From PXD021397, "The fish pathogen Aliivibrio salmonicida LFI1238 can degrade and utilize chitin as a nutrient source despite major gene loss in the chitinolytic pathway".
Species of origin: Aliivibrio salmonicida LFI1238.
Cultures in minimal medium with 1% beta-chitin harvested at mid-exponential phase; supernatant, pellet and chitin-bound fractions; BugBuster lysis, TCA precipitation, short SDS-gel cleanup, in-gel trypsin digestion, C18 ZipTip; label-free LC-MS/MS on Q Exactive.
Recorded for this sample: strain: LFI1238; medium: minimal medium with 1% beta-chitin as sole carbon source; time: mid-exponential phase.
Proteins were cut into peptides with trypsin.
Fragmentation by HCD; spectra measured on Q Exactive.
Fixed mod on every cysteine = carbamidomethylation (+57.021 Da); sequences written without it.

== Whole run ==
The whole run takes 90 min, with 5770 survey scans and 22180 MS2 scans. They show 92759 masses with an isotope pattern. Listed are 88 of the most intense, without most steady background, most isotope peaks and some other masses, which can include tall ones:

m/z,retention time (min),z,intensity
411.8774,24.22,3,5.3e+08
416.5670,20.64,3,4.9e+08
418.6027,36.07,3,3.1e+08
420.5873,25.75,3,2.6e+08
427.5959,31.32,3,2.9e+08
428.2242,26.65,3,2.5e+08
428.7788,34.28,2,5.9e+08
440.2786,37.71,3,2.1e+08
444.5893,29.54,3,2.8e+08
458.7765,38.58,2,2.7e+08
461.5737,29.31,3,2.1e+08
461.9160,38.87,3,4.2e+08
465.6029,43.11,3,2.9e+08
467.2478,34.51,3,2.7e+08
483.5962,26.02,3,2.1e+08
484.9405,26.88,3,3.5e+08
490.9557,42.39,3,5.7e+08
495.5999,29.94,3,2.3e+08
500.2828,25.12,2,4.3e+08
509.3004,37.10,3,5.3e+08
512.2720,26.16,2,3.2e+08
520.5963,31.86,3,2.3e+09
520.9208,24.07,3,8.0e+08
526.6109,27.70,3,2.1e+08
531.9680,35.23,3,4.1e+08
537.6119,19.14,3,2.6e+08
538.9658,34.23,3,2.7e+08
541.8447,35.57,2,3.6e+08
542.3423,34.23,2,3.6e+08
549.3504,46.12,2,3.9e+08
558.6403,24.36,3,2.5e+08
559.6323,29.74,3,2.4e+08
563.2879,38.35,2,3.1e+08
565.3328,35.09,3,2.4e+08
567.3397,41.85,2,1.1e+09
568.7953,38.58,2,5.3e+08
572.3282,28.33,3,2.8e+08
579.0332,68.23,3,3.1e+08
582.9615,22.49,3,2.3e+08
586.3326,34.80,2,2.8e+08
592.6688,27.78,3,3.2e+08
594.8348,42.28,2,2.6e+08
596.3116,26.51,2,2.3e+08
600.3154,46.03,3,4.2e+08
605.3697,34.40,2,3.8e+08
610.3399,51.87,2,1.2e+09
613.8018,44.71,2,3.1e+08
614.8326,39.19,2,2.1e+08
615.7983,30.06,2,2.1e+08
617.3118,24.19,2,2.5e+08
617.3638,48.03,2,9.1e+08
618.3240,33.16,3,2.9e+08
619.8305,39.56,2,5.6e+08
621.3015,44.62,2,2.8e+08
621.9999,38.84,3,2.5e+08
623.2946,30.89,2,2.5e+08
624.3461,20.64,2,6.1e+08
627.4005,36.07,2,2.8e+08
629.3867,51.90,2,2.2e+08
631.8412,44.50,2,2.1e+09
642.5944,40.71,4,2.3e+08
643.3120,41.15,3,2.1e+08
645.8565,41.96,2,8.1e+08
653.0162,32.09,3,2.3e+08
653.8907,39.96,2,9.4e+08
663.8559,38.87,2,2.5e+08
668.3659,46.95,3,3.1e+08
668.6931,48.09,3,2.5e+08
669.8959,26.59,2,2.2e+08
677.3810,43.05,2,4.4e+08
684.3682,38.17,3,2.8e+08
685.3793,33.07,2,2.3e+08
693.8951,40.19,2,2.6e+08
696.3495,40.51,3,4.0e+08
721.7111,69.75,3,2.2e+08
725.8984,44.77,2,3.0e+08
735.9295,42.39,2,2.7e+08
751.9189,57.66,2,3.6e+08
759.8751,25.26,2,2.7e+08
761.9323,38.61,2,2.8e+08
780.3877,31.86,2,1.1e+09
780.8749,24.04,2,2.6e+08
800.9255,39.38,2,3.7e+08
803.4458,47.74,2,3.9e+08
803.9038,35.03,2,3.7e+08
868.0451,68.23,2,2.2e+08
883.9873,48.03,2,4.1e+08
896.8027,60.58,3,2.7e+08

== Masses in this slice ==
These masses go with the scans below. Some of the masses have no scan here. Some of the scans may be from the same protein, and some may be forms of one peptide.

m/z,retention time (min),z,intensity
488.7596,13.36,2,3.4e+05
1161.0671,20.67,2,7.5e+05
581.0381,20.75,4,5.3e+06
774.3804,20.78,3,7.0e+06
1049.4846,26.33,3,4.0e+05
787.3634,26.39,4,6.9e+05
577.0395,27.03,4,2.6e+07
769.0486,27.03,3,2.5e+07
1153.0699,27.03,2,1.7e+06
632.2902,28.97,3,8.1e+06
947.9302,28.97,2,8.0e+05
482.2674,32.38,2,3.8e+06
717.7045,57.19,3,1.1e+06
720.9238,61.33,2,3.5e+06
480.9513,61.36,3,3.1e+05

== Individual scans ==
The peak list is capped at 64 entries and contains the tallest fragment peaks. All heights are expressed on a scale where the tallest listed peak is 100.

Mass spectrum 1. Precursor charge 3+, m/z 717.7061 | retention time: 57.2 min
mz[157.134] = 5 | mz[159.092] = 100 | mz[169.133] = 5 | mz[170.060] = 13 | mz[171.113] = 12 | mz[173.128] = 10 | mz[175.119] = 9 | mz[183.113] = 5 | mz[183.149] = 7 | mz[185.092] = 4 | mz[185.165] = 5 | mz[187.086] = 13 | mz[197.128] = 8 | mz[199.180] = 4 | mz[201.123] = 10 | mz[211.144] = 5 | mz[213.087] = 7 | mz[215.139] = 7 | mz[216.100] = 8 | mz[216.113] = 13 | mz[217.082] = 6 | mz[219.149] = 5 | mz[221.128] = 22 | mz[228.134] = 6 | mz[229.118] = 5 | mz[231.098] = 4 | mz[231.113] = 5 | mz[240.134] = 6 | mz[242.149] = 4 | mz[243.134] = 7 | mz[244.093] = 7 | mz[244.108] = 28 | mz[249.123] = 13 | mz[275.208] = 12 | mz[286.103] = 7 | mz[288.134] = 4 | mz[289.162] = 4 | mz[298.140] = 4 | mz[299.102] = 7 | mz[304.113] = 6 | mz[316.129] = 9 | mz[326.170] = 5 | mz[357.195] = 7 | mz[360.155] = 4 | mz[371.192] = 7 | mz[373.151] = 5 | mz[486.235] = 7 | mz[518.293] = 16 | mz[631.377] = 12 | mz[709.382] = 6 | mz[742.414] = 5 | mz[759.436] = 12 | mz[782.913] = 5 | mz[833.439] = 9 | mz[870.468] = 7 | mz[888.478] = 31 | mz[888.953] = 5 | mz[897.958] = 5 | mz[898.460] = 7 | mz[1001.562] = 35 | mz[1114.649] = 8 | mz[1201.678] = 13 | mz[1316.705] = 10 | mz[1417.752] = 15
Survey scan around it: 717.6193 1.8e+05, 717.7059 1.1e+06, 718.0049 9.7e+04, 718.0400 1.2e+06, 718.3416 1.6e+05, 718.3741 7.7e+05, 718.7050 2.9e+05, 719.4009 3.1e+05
Peaks accounted for:
* 275.208 = y2
* 518.293 = y4
* 631.377 = y5
* 759.436 = y6
* 888.478 = y7
* 1001.562 = y8
* 1114.649 = y9
* 1201.678 = y10
* 1316.705 = y11
* 1417.752 = y12
* 709.382 = y12^2
* 782.913 = y13^2
* 833.439 = y14^2
* 897.958 = y15^2
* 171.113 = b2
* 357.195 = b3
* 486.235 = b4
* 742.414 = y6-NH3
* 870.468 = y7-H2O
* 888.953 = y15-H2O^2
* 173.128 = internal-SI-CO
* 183.113 = internal-SI-H2O
* 201.123 = internal-SI
* 213.087 = internal-ET-H2O
* 215.139 = internal-IE-CO
* 216.100 = internal-NE-CO
* 216.113 = internal-GW-CO
* 217.082 = internal-TD
* 221.128 = internal-TF-CO
* 228.134 = internal-LN
* 231.098 = internal-ET
* 231.113 = internal-TF-H2O
* 242.149 = internal-QL
* 243.134 = internal-IE
* 244.093 = internal-NE
* 244.108 = internal-GW
* 249.123 = internal-TF
* 286.103 = internal-TDS-H2O
* 288.134 = internal-WE-CO
* 304.113 = internal-TDS
* 316.129 = internal-WE
* 371.192 = internal-IEQ
* 373.151 = internal-GWE
* 159.092 = Imm-W
* 898.460 = y15^2 13C
Peptide: LGWETFTDSIIEQLNEKK (99%)
Protein: Uracil-DNA glycosylase (ung, B6EKY3)

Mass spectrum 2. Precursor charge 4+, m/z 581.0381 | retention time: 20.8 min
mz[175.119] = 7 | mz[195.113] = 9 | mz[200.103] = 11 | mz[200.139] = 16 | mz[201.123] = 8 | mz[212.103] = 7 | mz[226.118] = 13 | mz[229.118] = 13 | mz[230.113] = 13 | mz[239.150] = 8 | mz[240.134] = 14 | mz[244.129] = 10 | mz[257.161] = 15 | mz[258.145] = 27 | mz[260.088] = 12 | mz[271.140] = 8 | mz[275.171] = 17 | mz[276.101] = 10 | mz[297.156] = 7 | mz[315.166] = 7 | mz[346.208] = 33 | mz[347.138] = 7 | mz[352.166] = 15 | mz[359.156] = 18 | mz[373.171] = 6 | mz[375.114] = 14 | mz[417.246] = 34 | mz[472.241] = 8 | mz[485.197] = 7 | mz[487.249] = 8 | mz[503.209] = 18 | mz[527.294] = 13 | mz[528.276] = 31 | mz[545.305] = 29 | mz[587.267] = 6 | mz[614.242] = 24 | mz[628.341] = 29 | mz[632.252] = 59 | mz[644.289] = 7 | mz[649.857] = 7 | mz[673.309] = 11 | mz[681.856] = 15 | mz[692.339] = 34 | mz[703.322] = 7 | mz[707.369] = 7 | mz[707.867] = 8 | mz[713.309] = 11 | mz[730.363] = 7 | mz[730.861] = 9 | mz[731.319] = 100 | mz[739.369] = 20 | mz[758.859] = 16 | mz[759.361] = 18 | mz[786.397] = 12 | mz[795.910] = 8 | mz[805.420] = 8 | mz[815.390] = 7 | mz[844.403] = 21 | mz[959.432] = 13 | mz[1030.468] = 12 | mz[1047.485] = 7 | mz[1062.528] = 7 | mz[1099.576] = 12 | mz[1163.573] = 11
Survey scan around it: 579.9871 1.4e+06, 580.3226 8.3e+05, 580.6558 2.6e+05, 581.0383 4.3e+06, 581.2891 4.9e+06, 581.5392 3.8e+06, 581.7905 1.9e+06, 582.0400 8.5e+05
Peaks accounted for:
* 275.171 = y2
* 346.208 = y3
* 417.246 = y4
* 545.305 = y5
* 692.339 = y6
* 805.420 = y7
* 1062.528 = y9
* 1163.573 = y10
* 681.856 = y12^2
* 739.369 = y13^2
* 795.910 = y14^2
* 260.088 = b3
* 375.114 = b4
* 503.209 = b5
* 632.252 = b6
* 731.319 = b7
* 844.403 = b8
* 959.432 = b9
* 1030.468 = b10
* 758.859 = b14^2
* 257.161 = y2-H2O
* 258.145 = y2-NH3
* 528.276 = y5-NH3
* 628.341 = y6-CH4SO
* 1099.576 = y10-CH4SO
* 649.857 = y12-CH4SO^2
* 707.369 = y13-CH4SO^2
* 730.363 = y13-H2O^2
* 730.861 = y13-NH3^2
* 485.197 = b5-H2O
* 614.242 = b6-H2O
* 713.309 = b7-H2O
* 703.322 = a7
* 200.103 = internal-QA
* 200.139 = internal-AK
* 201.123 = internal-EV-CO
* 212.103 = internal-TQ-H2O
* 229.118 = internal-EV
* 230.113 = internal-TQ
* 244.129 = internal-DK
* 271.140 = internal-QAA
* 276.101 = internal-M(+15.99)Q
* 315.166 = internal-DAK
* 347.138 = internal-M(+15.99)QA
* 359.156 = internal-DDK
* 373.171 = internal-DKE
* 472.241 = internal-DKEV
* 487.249 = internal-KTQE
* 707.867 = y13-CH4SO^2 13C
* 759.361 = b14^2 13C
Peptide: SGDDKEVIDAKTQELM(+15.99)QAAQK (99%)
Protein: Chaperone protein DnaK (dnaK, B6EKA1)

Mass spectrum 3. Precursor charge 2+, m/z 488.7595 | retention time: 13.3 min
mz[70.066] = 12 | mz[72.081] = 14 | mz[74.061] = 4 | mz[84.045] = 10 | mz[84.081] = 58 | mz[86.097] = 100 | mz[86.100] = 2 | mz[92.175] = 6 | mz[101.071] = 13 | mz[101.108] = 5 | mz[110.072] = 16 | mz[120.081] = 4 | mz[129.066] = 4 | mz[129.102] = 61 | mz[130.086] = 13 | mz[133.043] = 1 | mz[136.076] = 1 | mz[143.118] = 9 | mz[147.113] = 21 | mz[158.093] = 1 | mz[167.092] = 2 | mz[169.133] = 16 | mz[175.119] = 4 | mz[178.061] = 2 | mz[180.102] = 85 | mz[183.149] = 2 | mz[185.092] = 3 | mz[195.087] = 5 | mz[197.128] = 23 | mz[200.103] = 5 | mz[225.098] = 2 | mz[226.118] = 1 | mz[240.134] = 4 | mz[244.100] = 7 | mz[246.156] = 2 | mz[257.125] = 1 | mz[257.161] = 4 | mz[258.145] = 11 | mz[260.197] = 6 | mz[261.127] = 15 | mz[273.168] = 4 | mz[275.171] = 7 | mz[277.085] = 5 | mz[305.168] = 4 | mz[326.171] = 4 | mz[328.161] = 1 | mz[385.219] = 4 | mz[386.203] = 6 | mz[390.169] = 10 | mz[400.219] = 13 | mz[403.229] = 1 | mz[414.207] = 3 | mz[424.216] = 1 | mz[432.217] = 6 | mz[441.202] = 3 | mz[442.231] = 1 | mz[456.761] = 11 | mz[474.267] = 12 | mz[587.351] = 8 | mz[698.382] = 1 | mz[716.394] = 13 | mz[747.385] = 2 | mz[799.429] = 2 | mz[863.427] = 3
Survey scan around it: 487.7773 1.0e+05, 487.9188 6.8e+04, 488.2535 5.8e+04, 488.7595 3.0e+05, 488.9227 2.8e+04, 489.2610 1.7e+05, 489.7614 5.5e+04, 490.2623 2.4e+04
Peaks accounted for:
* 147.113 = y1
* 275.171 = y2
* 403.229 = y3
* 474.267 = y4
* 587.351 = y5
* 716.394 = y6
* 863.427 = y7
* 432.217 = y7^2
* 261.127 = b2
* 390.169 = b3
* 129.102 = y1-H2O
* 130.086 = y1-NH3
* 257.161 = y2-H2O
* 258.145 = y2-NH3
* 385.219 = y3-H2O
* 386.203 = y3-NH3
* 698.382 = y6-H2O
* 799.429 = y7-CH4SO
* 400.219 = y7-CH4SO^2
* 197.128 = b2-CH4SO
* 326.171 = b3-CH4SO
* 456.761 = parent-CH4SO^2
* 328.161 = internal-AQQ
* 442.231 = internal-EIAQ
* 84.045 = Imm-E-H2O
* 84.081 = Imm-K-NH3
* 86.097 = Imm-L/I
* 101.071 = Imm-Q
* 101.108 = Imm-K
Peptide: LM(+15.99)EIAQQK (99%)
Protein: Chaperone protein DnaK (dnaK, B6EKA1)

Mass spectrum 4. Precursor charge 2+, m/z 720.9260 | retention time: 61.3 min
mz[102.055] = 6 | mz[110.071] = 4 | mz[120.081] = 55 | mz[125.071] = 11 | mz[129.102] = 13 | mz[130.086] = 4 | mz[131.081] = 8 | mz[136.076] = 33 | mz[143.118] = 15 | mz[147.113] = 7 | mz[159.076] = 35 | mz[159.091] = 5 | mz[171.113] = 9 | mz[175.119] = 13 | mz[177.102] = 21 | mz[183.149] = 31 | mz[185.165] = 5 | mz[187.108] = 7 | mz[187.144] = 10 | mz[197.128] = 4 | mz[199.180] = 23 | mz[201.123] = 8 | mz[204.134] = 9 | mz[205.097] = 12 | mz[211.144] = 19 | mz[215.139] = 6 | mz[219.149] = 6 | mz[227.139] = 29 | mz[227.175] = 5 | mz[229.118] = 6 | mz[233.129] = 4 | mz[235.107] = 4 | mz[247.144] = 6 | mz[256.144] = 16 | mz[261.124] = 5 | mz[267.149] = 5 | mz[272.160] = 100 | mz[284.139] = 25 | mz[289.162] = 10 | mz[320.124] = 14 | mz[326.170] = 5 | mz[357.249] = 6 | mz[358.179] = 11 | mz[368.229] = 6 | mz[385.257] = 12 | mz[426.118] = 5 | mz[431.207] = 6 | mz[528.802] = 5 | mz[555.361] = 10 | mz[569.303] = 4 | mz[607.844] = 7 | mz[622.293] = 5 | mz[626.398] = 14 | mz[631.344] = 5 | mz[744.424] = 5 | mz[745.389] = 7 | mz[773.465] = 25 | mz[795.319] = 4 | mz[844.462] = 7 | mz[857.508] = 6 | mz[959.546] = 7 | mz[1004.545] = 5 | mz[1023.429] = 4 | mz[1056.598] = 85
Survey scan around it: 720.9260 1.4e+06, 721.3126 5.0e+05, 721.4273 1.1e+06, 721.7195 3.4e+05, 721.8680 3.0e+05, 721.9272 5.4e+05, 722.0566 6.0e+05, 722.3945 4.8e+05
Peaks accounted for:
* 175.119 = y1
* 385.257 = y3
* 555.361 = y5
* 626.398 = y6
* 773.465 = y7
* 959.546 = y8
* 528.802 = y9^2
* 159.076 = b2
* 272.160 = b3
* 368.229 = y3-NH3
* 131.081 = a2
* 143.118 = internal-GI-CO
* 171.113 = internal-GI
* 183.149 = internal-IP-CO
* 211.144 = internal-IP
* 256.144 = internal-PW-CO
* 284.139 = internal-PW
* 431.207 = internal-PWF
* 120.081 = Imm-F
* 159.091 = Imm-W
Peptide: SALIPWFAGIPIR (90%)
Protein: lipopolysaccharide heptosyltransferase II (rfaF, B6EPB8)
Another precursor seems to contribute: LIPLM(+15.99)ILNALEGK, 2+, precursor 720.93. Ions: y1 147.113, y2 204.134, b2 227.175, y6 631.344, y7 744.424, y8 857.508, y9 1004.545

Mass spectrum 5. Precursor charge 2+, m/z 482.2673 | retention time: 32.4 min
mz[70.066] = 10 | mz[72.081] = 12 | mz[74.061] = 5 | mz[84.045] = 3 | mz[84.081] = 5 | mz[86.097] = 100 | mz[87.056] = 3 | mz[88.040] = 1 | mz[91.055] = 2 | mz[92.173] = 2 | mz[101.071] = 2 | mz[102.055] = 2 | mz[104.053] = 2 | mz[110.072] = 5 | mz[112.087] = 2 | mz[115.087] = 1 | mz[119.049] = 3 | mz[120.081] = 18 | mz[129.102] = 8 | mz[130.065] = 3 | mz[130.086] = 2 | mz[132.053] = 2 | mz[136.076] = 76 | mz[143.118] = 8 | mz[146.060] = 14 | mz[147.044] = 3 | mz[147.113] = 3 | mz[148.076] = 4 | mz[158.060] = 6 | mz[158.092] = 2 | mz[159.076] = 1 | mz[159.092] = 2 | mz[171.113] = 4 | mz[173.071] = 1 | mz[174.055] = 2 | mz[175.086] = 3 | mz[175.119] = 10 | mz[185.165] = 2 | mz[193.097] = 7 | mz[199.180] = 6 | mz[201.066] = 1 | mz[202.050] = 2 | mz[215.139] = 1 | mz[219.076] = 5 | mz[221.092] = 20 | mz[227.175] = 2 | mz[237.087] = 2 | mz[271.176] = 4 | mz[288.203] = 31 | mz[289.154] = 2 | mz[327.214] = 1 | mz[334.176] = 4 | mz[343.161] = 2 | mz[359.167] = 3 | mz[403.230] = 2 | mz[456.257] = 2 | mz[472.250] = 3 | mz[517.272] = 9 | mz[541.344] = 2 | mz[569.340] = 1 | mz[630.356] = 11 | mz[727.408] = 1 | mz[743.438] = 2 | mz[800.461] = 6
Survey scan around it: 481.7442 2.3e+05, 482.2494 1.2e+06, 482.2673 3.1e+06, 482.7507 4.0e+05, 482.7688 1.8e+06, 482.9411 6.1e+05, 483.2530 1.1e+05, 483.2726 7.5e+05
Peaks accounted for:
* 175.119 = y1
* 288.203 = y2
* 403.230 = y3
* 517.272 = y4
* 630.356 = y5
* 743.438 = y6
* 800.461 = y7
* 221.092 = b2
* 334.176 = b3
* 158.092 = y1-NH3
* 271.176 = y2-NH3
* 193.097 = a2
* 143.118 = internal-GL-CO
* 171.113 = internal-GL
* 199.180 = internal-LL-CO
* 227.175 = internal-LL
* 343.161 = internal-LND
* 86.097 = Imm-L/I
* 87.056 = Imm-N
* 88.040 = Imm-D
* 112.087 = Imm-R-NH3
* 136.076 = Imm-Y
Peptide: YGLLNDLR (99%)
Protein: lipopolysaccharide heptosyltransferase II (rfaF, B6EPB8)

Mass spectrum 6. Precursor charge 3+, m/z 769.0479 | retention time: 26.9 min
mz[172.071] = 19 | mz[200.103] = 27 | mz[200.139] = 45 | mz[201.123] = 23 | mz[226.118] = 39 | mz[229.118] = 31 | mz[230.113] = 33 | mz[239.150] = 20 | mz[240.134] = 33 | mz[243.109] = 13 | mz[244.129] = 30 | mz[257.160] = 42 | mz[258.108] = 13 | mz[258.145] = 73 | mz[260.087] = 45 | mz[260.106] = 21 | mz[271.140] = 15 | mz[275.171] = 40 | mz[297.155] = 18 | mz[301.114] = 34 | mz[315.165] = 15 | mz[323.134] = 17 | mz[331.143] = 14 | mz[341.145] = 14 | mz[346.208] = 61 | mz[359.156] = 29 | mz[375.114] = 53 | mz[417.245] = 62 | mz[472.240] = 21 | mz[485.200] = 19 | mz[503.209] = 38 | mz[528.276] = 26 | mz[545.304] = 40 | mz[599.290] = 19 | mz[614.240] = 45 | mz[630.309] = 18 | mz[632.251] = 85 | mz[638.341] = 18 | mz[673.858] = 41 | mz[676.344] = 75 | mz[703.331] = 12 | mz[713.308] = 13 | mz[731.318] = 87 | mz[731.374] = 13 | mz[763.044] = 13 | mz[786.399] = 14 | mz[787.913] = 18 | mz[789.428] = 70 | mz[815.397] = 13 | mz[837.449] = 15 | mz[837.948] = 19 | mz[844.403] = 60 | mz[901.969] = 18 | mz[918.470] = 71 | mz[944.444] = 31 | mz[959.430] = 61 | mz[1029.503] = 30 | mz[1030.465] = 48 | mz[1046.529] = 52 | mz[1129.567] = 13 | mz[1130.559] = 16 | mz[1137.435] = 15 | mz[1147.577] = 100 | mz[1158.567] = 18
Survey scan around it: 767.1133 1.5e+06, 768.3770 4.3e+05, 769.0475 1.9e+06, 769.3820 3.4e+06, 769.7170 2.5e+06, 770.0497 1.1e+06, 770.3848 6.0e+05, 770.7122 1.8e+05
Compared with scan 2, the neutral mass is about 16.00 Da lighter. Recurring here: that scan's b7, b8, b9, b10, y2, y3, y4 and y5. Shifted by that mass, divided by the ion's charge: scan 2's y6 to 676.344, y7 to 789.428, y9 to 1046.529, y10 to 1147.577, y12^2 to 673.858.
Peaks accounted for:
* 275.171 = y2
* 346.208 = y3
* 417.245 = y4
* 545.304 = y5
* 676.344 = y6
* 789.428 = y7
* 918.470 = y8
* 1046.529 = y9
* 1147.577 = y10
* 638.341 = y11^2
* 673.858 = y12^2
* 731.374 = y13^2
* 787.913 = y14^2
* 837.449 = y15^2
* 901.969 = y16^2
* 260.087 = b3
* 375.114 = b4
* 503.209 = b5
* 632.251 = b6
* 731.318 = b7
* 844.403 = b8
* 959.430 = b9
* 1030.465 = b10
* 1158.567 = b11
* 630.309 = b12^2
* 815.397 = b15^2
* 257.160 = y2-H2O
* 258.145 = y2-NH3
* 528.276 = y5-NH3
* 1029.503 = y9-NH3
* 1129.567 = y10-H2O
* 1130.559 = y10-NH3
* 485.200 = b5-H2O
* 614.240 = b6-H2O
* 713.308 = b7-H2O
* 763.044 = parent-H2O^3
* 200.103 = internal-QA
* 200.139 = internal-AK
* 201.123 = internal-EV-CO
* 229.118 = internal-EV
* 230.113 = internal-TQ
* 244.129 = internal-DK
* 258.108 = internal-QE
* 260.106 = internal-MQ
* 271.140 = internal-QAA
* 315.165 = internal-DAK
* 331.143 = internal-MQA
* 359.156 = internal-DDK
* 472.240 = internal-DKEV
* 837.948 = y15^2 13C
Peptide: SGDDKEVIDAKTQELMQAAQK (99%)
Protein: Chaperone protein DnaK (dnaK, B6EKA1)

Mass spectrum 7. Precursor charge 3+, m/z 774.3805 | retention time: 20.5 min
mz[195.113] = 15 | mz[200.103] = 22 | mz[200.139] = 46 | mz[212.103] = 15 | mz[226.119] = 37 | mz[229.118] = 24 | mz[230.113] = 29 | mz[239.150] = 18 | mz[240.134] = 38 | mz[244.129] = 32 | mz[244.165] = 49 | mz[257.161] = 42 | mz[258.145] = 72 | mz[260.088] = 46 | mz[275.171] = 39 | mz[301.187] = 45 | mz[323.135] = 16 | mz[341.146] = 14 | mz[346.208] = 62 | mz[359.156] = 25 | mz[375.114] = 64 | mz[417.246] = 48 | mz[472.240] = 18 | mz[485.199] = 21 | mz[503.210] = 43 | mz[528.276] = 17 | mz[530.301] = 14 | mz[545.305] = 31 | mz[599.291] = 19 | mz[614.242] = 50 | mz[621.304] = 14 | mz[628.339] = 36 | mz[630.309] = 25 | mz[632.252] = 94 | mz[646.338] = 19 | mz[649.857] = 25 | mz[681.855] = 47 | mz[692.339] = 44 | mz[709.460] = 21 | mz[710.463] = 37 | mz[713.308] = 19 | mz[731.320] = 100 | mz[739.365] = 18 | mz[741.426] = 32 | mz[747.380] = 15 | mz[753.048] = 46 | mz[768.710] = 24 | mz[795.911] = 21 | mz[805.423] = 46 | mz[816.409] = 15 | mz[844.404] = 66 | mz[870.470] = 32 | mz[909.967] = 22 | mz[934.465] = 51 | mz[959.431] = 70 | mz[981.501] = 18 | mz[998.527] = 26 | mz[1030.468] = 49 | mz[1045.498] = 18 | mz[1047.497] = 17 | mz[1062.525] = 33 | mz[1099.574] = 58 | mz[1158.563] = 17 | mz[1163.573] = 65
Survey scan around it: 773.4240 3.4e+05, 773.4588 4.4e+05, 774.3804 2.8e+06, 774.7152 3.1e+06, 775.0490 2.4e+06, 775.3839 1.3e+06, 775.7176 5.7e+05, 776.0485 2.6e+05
Same neutral mass as scan 2, at another charge and at about the same time. Shared peaks include scan 2's y5, y6, y7, y9, y10, y12^2, y13^2 and y14^2.
Peaks accounted for:
* 275.171 = y2
* 346.208 = y3
* 417.246 = y4
* 545.305 = y5
* 692.339 = y6
* 805.423 = y7
* 934.465 = y8
* 1062.525 = y9
* 1163.573 = y10
* 646.338 = y11^2
* 681.855 = y12^2
* 739.365 = y13^2
* 795.911 = y14^2
* 909.967 = y16^2
* 260.088 = b3
* 375.114 = b4
* 503.210 = b5
* 632.252 = b6
* 731.320 = b7
* 844.404 = b8
* 959.431 = b9
* 1030.468 = b10
* 1158.563 = b11
* 630.309 = b12^2
* 257.161 = y2-H2O
* 258.145 = y2-NH3
* 528.276 = y5-NH3
* 628.339 = y6-CH4SO
* 741.426 = y7-CH4SO
* 870.470 = y8-CH4SO
* 998.527 = y9-CH4SO
* 1045.498 = y9-NH3
* 1099.574 = y10-CH4SO
* 649.857 = y12-CH4SO^2
* 485.199 = b5-H2O
* 614.242 = b6-H2O
* 713.308 = b7-H2O
* 621.304 = b12-H2O^2
* 816.409 = a8
* 753.048 = parent-CH4SO^3
* 768.710 = parent-NH3^3
* 200.103 = internal-QA
* 200.139 = internal-AK
* 212.103 = internal-TQ-H2O
* 229.118 = internal-EV
* 230.113 = internal-TQ
* 244.129 = internal-DK
* 301.187 = internal-AKT
* 359.156 = internal-DDK
* 472.240 = internal-DKEV
Peptide: SGDDKEVIDAKTQELM(+15.99)QAAQK (99%)
Protein: Chaperone protein DnaK (dnaK, B6EKA1)

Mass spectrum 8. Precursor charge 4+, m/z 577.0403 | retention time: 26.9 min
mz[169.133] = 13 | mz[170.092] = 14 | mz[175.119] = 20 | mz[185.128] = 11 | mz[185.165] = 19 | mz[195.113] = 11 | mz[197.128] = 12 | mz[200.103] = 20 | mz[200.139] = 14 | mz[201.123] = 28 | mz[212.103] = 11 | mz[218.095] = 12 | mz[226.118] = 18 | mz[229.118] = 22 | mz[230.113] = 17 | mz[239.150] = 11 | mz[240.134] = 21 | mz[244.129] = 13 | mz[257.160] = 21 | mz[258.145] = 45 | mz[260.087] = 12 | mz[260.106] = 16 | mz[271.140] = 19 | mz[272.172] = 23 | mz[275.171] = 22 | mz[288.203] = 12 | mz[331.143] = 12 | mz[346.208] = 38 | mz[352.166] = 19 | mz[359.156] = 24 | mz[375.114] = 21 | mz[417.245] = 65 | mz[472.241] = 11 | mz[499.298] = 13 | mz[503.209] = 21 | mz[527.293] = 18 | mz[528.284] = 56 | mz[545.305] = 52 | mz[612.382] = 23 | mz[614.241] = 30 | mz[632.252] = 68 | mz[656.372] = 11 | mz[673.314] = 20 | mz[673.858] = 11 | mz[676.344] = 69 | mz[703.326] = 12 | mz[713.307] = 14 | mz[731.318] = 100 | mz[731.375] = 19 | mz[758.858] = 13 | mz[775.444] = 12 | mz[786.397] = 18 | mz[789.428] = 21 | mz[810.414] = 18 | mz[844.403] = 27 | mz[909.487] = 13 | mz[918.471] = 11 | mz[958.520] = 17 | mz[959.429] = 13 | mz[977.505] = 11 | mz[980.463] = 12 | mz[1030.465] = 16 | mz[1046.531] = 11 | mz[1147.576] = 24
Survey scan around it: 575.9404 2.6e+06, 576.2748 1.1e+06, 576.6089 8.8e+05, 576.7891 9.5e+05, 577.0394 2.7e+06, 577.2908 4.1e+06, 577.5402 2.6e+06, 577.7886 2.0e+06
Same neutral mass as scan 6, in a different charge state and at about the same time. Shared peaks include scan 6's y5, y6, y7, y8, y9, y10, y12^2 and y13^2.
Peaks accounted for:
* 275.171 = y2
* 346.208 = y3
* 417.245 = y4
* 545.305 = y5
* 676.344 = y6
* 789.428 = y7
* 918.471 = y8
* 1046.531 = y9
* 1147.576 = y10
* 673.858 = y12^2
* 731.375 = y13^2
* 260.087 = b3
* 375.114 = b4
* 503.209 = b5
* 632.252 = b6
* 731.318 = b7
* 844.403 = b8
* 959.429 = b9
* 1030.465 = b10
* 758.858 = b14^2
* 980.463 = b18^2
* 257.160 = y2-H2O
* 258.145 = y2-NH3
* 614.241 = b6-H2O
* 713.307 = b7-H2O
* 703.326 = a7
* 200.103 = internal-QA
* 200.139 = internal-AK
* 201.123 = internal-EV-CO
* 212.103 = internal-TQ-H2O
* 229.118 = internal-EV
* 230.113 = internal-TQ
* 244.129 = internal-DK
* 260.106 = internal-MQ
* 271.140 = internal-QAA
* 331.143 = internal-MQA
* 359.156 = internal-DDK
* 472.241 = internal-DKEV
Peptide: SGDDKEVIDAKTQELMQAAQK (99%)
Protein: Chaperone protein DnaK (dnaK, B6EKA1)
Another precursor seems to contribute: SSDSYLNIPR, 2+, precursor 576.29. Ions: y1 175.119, y2 272.172, y4 499.298, y5 612.382, y6 775.444, y8 977.505

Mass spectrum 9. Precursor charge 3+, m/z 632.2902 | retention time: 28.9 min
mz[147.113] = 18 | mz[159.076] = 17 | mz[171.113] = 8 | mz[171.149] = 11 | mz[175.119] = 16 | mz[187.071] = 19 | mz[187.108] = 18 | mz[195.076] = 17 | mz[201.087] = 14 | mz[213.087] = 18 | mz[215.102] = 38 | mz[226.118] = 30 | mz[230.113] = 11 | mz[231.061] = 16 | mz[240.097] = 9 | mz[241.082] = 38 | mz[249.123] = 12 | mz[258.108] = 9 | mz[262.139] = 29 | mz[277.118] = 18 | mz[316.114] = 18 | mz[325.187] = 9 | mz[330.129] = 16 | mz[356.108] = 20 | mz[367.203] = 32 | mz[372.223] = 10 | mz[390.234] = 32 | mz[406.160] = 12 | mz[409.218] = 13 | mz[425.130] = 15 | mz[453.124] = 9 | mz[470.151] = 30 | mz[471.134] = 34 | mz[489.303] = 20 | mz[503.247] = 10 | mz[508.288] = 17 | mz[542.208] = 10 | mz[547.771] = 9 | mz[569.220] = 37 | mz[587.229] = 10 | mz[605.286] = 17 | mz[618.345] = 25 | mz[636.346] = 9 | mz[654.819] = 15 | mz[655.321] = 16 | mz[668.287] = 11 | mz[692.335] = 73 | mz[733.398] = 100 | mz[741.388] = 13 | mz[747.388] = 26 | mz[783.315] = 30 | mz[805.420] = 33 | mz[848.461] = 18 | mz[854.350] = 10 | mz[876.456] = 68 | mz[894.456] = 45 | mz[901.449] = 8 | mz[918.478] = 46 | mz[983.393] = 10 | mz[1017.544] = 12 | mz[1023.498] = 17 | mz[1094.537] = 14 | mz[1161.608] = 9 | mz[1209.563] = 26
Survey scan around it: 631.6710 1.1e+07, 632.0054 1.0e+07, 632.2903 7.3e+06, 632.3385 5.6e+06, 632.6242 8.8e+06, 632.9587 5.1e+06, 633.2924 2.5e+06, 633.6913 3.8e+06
Peaks accounted for:
* 147.113 = y1
* 262.139 = y2
* 390.234 = y3
* 489.303 = y4
* 618.345 = y5
* 747.388 = y6
* 894.456 = y7
* 1023.498 = y8
* 1094.537 = y9
* 547.771 = y9^2
* 1209.563 = y10
* 605.286 = y10^2
* 654.819 = y11^2
* 258.108 = b2
* 587.229 = b5
* 372.223 = y3-H2O
* 187.108 = y3-NH3^2
* 503.247 = y8-H2O^2
* 240.097 = b2-H2O
* 241.082 = b2-NH3
* 356.108 = b3-NH3
* 470.151 = b4-H2O
* 471.134 = b4-NH3
* 569.220 = b5-H2O
* 668.287 = b6-H2O
* 783.315 = b7-H2O
* 854.350 = b8-H2O
* 983.393 = b9-H2O
* 230.113 = a2
* 159.076 = internal-DA-CO
* 187.071 = internal-DA
* 201.087 = internal-AE
* 215.102 = internal-DV
* 231.061 = internal-DD
* 249.123 = internal-EF-CO
* 277.118 = internal-EF
* 316.114 = internal-DAE
* 330.129 = internal-DDV
* 406.160 = internal-EFE
* 655.321 = y11^2 13C
Peptide: QEDDVVDAEFEEVKDK (99%)
Protein: Chaperone protein DnaK (dnaK, B6EKA1)
Another precursor seems to contribute: RTYGVDLAVGQPQVAYR, 3+, precursor 631.67. Ions: y1 175.119, y3 409.218, y4 508.288, y5 636.346, b6 692.335, y6 733.398, b7 805.420, b8 876.456, y8 918.478, y9 1017.544

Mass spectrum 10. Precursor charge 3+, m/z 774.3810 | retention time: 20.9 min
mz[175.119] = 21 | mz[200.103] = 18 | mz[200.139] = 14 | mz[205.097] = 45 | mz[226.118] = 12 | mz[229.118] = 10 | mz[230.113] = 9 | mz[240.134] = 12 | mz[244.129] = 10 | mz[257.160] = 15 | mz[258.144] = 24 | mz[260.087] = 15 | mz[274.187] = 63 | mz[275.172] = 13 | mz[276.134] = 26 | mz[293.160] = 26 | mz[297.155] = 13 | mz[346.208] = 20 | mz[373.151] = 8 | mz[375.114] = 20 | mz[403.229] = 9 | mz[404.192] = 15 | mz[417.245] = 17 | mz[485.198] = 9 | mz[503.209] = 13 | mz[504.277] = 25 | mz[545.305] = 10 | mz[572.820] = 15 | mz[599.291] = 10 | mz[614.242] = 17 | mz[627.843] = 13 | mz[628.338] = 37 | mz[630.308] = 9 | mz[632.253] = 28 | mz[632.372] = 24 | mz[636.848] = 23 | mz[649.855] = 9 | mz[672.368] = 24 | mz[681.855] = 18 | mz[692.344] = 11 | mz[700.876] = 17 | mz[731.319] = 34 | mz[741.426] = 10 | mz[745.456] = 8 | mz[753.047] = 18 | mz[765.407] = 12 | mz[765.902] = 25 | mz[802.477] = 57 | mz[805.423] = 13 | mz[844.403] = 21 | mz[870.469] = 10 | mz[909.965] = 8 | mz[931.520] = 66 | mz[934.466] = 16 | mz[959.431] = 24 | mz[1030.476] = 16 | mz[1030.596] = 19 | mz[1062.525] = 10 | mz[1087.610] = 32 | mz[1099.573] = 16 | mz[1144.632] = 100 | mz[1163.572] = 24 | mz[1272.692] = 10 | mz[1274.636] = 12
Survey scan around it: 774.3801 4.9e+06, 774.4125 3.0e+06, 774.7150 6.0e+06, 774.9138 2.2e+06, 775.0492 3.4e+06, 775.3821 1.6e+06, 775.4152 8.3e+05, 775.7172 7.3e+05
Same precursor as scan 7 and at about the same time. Shared peaks include scan 7's y5, y6, y7, y8, y9, y10, y12^2 and y16^2.
Peaks accounted for:
* 275.172 = y2
* 346.208 = y3
* 417.245 = y4
* 545.305 = y5
* 692.344 = y6
* 805.423 = y7
* 934.466 = y8
* 1062.525 = y9
* 1163.572 = y10
* 681.855 = y12^2
* 909.965 = y16^2
* 260.087 = b3
* 375.114 = b4
* 503.209 = b5
* 632.253 = b6
* 731.319 = b7
* 844.403 = b8
* 959.431 = b9
* 1030.476 = b10
* 630.308 = b12^2
* 257.160 = y2-H2O
* 258.144 = y2-NH3
* 628.338 = y6-CH4SO
* 741.426 = y7-CH4SO
* 870.469 = y8-CH4SO
* 1099.573 = y10-CH4SO
* 1274.636 = y11-NH3
* 649.855 = y12-CH4SO^2
* 485.198 = b5-H2O
* 614.242 = b6-H2O
* 753.047 = parent-CH4SO^3
Peptide: SGDDKEVIDAKTQELM(+15.99)QAAQK (99%)
Protein: Chaperone protein DnaK (dnaK, B6EKA1)

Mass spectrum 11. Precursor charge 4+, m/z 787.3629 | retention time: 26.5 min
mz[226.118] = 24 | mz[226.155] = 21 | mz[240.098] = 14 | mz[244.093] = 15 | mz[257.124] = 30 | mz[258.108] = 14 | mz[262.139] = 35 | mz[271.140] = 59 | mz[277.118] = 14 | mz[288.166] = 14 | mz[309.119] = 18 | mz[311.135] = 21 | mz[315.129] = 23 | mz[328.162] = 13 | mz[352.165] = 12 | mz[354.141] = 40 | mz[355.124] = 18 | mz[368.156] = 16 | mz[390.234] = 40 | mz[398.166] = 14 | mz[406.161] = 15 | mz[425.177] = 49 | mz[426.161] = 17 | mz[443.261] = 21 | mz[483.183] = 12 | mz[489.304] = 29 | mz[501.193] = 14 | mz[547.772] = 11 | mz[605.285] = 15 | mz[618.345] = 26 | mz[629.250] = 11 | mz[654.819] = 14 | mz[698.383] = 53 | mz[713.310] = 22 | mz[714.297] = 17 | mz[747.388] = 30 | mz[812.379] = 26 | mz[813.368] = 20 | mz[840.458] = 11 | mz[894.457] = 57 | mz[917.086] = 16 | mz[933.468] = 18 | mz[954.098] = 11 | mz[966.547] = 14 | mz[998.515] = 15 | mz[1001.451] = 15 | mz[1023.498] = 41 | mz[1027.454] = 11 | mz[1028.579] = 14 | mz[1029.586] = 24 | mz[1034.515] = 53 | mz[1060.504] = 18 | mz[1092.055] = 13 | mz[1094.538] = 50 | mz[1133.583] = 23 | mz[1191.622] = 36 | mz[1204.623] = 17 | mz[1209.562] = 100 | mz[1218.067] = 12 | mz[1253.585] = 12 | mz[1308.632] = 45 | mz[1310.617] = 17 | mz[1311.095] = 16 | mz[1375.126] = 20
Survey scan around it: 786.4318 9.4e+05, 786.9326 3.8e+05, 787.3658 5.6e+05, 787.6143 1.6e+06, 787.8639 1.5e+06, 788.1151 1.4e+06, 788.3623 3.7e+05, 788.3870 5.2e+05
Against scan 9, this peptide measures about 1251.57 Da heavier. The peaks in common include scan 9's y6, y7, y8, y9, y9^2, y10, y10^2 and y11^2.
Peaks accounted for:
* 262.139 = y2
* 390.234 = y3
* 489.304 = y4
* 618.345 = y5
* 747.388 = y6
* 894.457 = y7
* 1023.498 = y8
* 1094.538 = y9
* 547.772 = y9^2
* 1209.562 = y10
* 605.285 = y10^2
* 1308.632 = y11
* 654.819 = y11^2
* 1060.504 = y18^2
* 271.140 = b3
* 226.118 = internal-QP
* 226.155 = internal-PK
* 240.098 = internal-EQ-H2O
* 244.093 = internal-GAD
* 257.124 = internal-AQG
* 258.108 = internal-EQ
* 277.118 = internal-EF
* 315.129 = internal-GEQ
* 328.162 = internal-QAQ
* 406.161 = internal-EFE
* 713.310 = internal-PKQEDD
Peptide: AQAQGADAGEQPKQEDDVVDAEFEEVKDK (99%)
Protein: Chaperone protein DnaK (dnaK, B6EKA1)

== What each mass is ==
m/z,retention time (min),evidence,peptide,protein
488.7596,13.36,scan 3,LM(+15.99)EIAQQK,dnaK
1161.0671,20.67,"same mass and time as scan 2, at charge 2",SGDDKEVIDAKTQELM(+15.99)QAAQK,dnaK
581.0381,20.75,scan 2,SGDDKEVIDAKTQELM(+15.99)QAAQK,dnaK
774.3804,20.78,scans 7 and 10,SGDDKEVIDAKTQELM(+15.99)QAAQK,dnaK
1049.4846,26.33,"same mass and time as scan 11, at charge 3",AQAQGADAGEQPKQEDDVVDAEFEEVKDK,dnaK
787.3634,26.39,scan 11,AQAQGADAGEQPKQEDDVVDAEFEEVKDK,dnaK
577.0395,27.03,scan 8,SGDDKEVIDAKTQELMQAAQK,dnaK
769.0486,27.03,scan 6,SGDDKEVIDAKTQELMQAAQK,dnaK
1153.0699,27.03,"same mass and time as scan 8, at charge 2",SGDDKEVIDAKTQELMQAAQK,dnaK
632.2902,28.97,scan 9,QEDDVVDAEFEEVKDK,dnaK
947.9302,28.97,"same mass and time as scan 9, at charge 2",QEDDVVDAEFEEVKDK,dnaK
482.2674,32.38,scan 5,YGLLNDLR,rfaF
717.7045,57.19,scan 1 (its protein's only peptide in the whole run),LGWETFTDSIIEQLNEKK,ung (rests on one peptide)
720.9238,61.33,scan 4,SALIPWFAGIPIR,rfaF
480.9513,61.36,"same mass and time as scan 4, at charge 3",SALIPWFAGIPIR,rfaF

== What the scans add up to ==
- Scans 2, 3, 6, 7, 8, 9, 10 and 11: 4 peptides of Chaperone protein DnaK (dnaK, B6EKA1). These scans cover residues 576-633 of its 633 residues.
- Scans 4 and 5: 2 peptides of lipopolysaccharide heptosyltransferase II (rfaF, B6EPB8). These scans cover residues 93-105 and 114-121 of its 356 residues.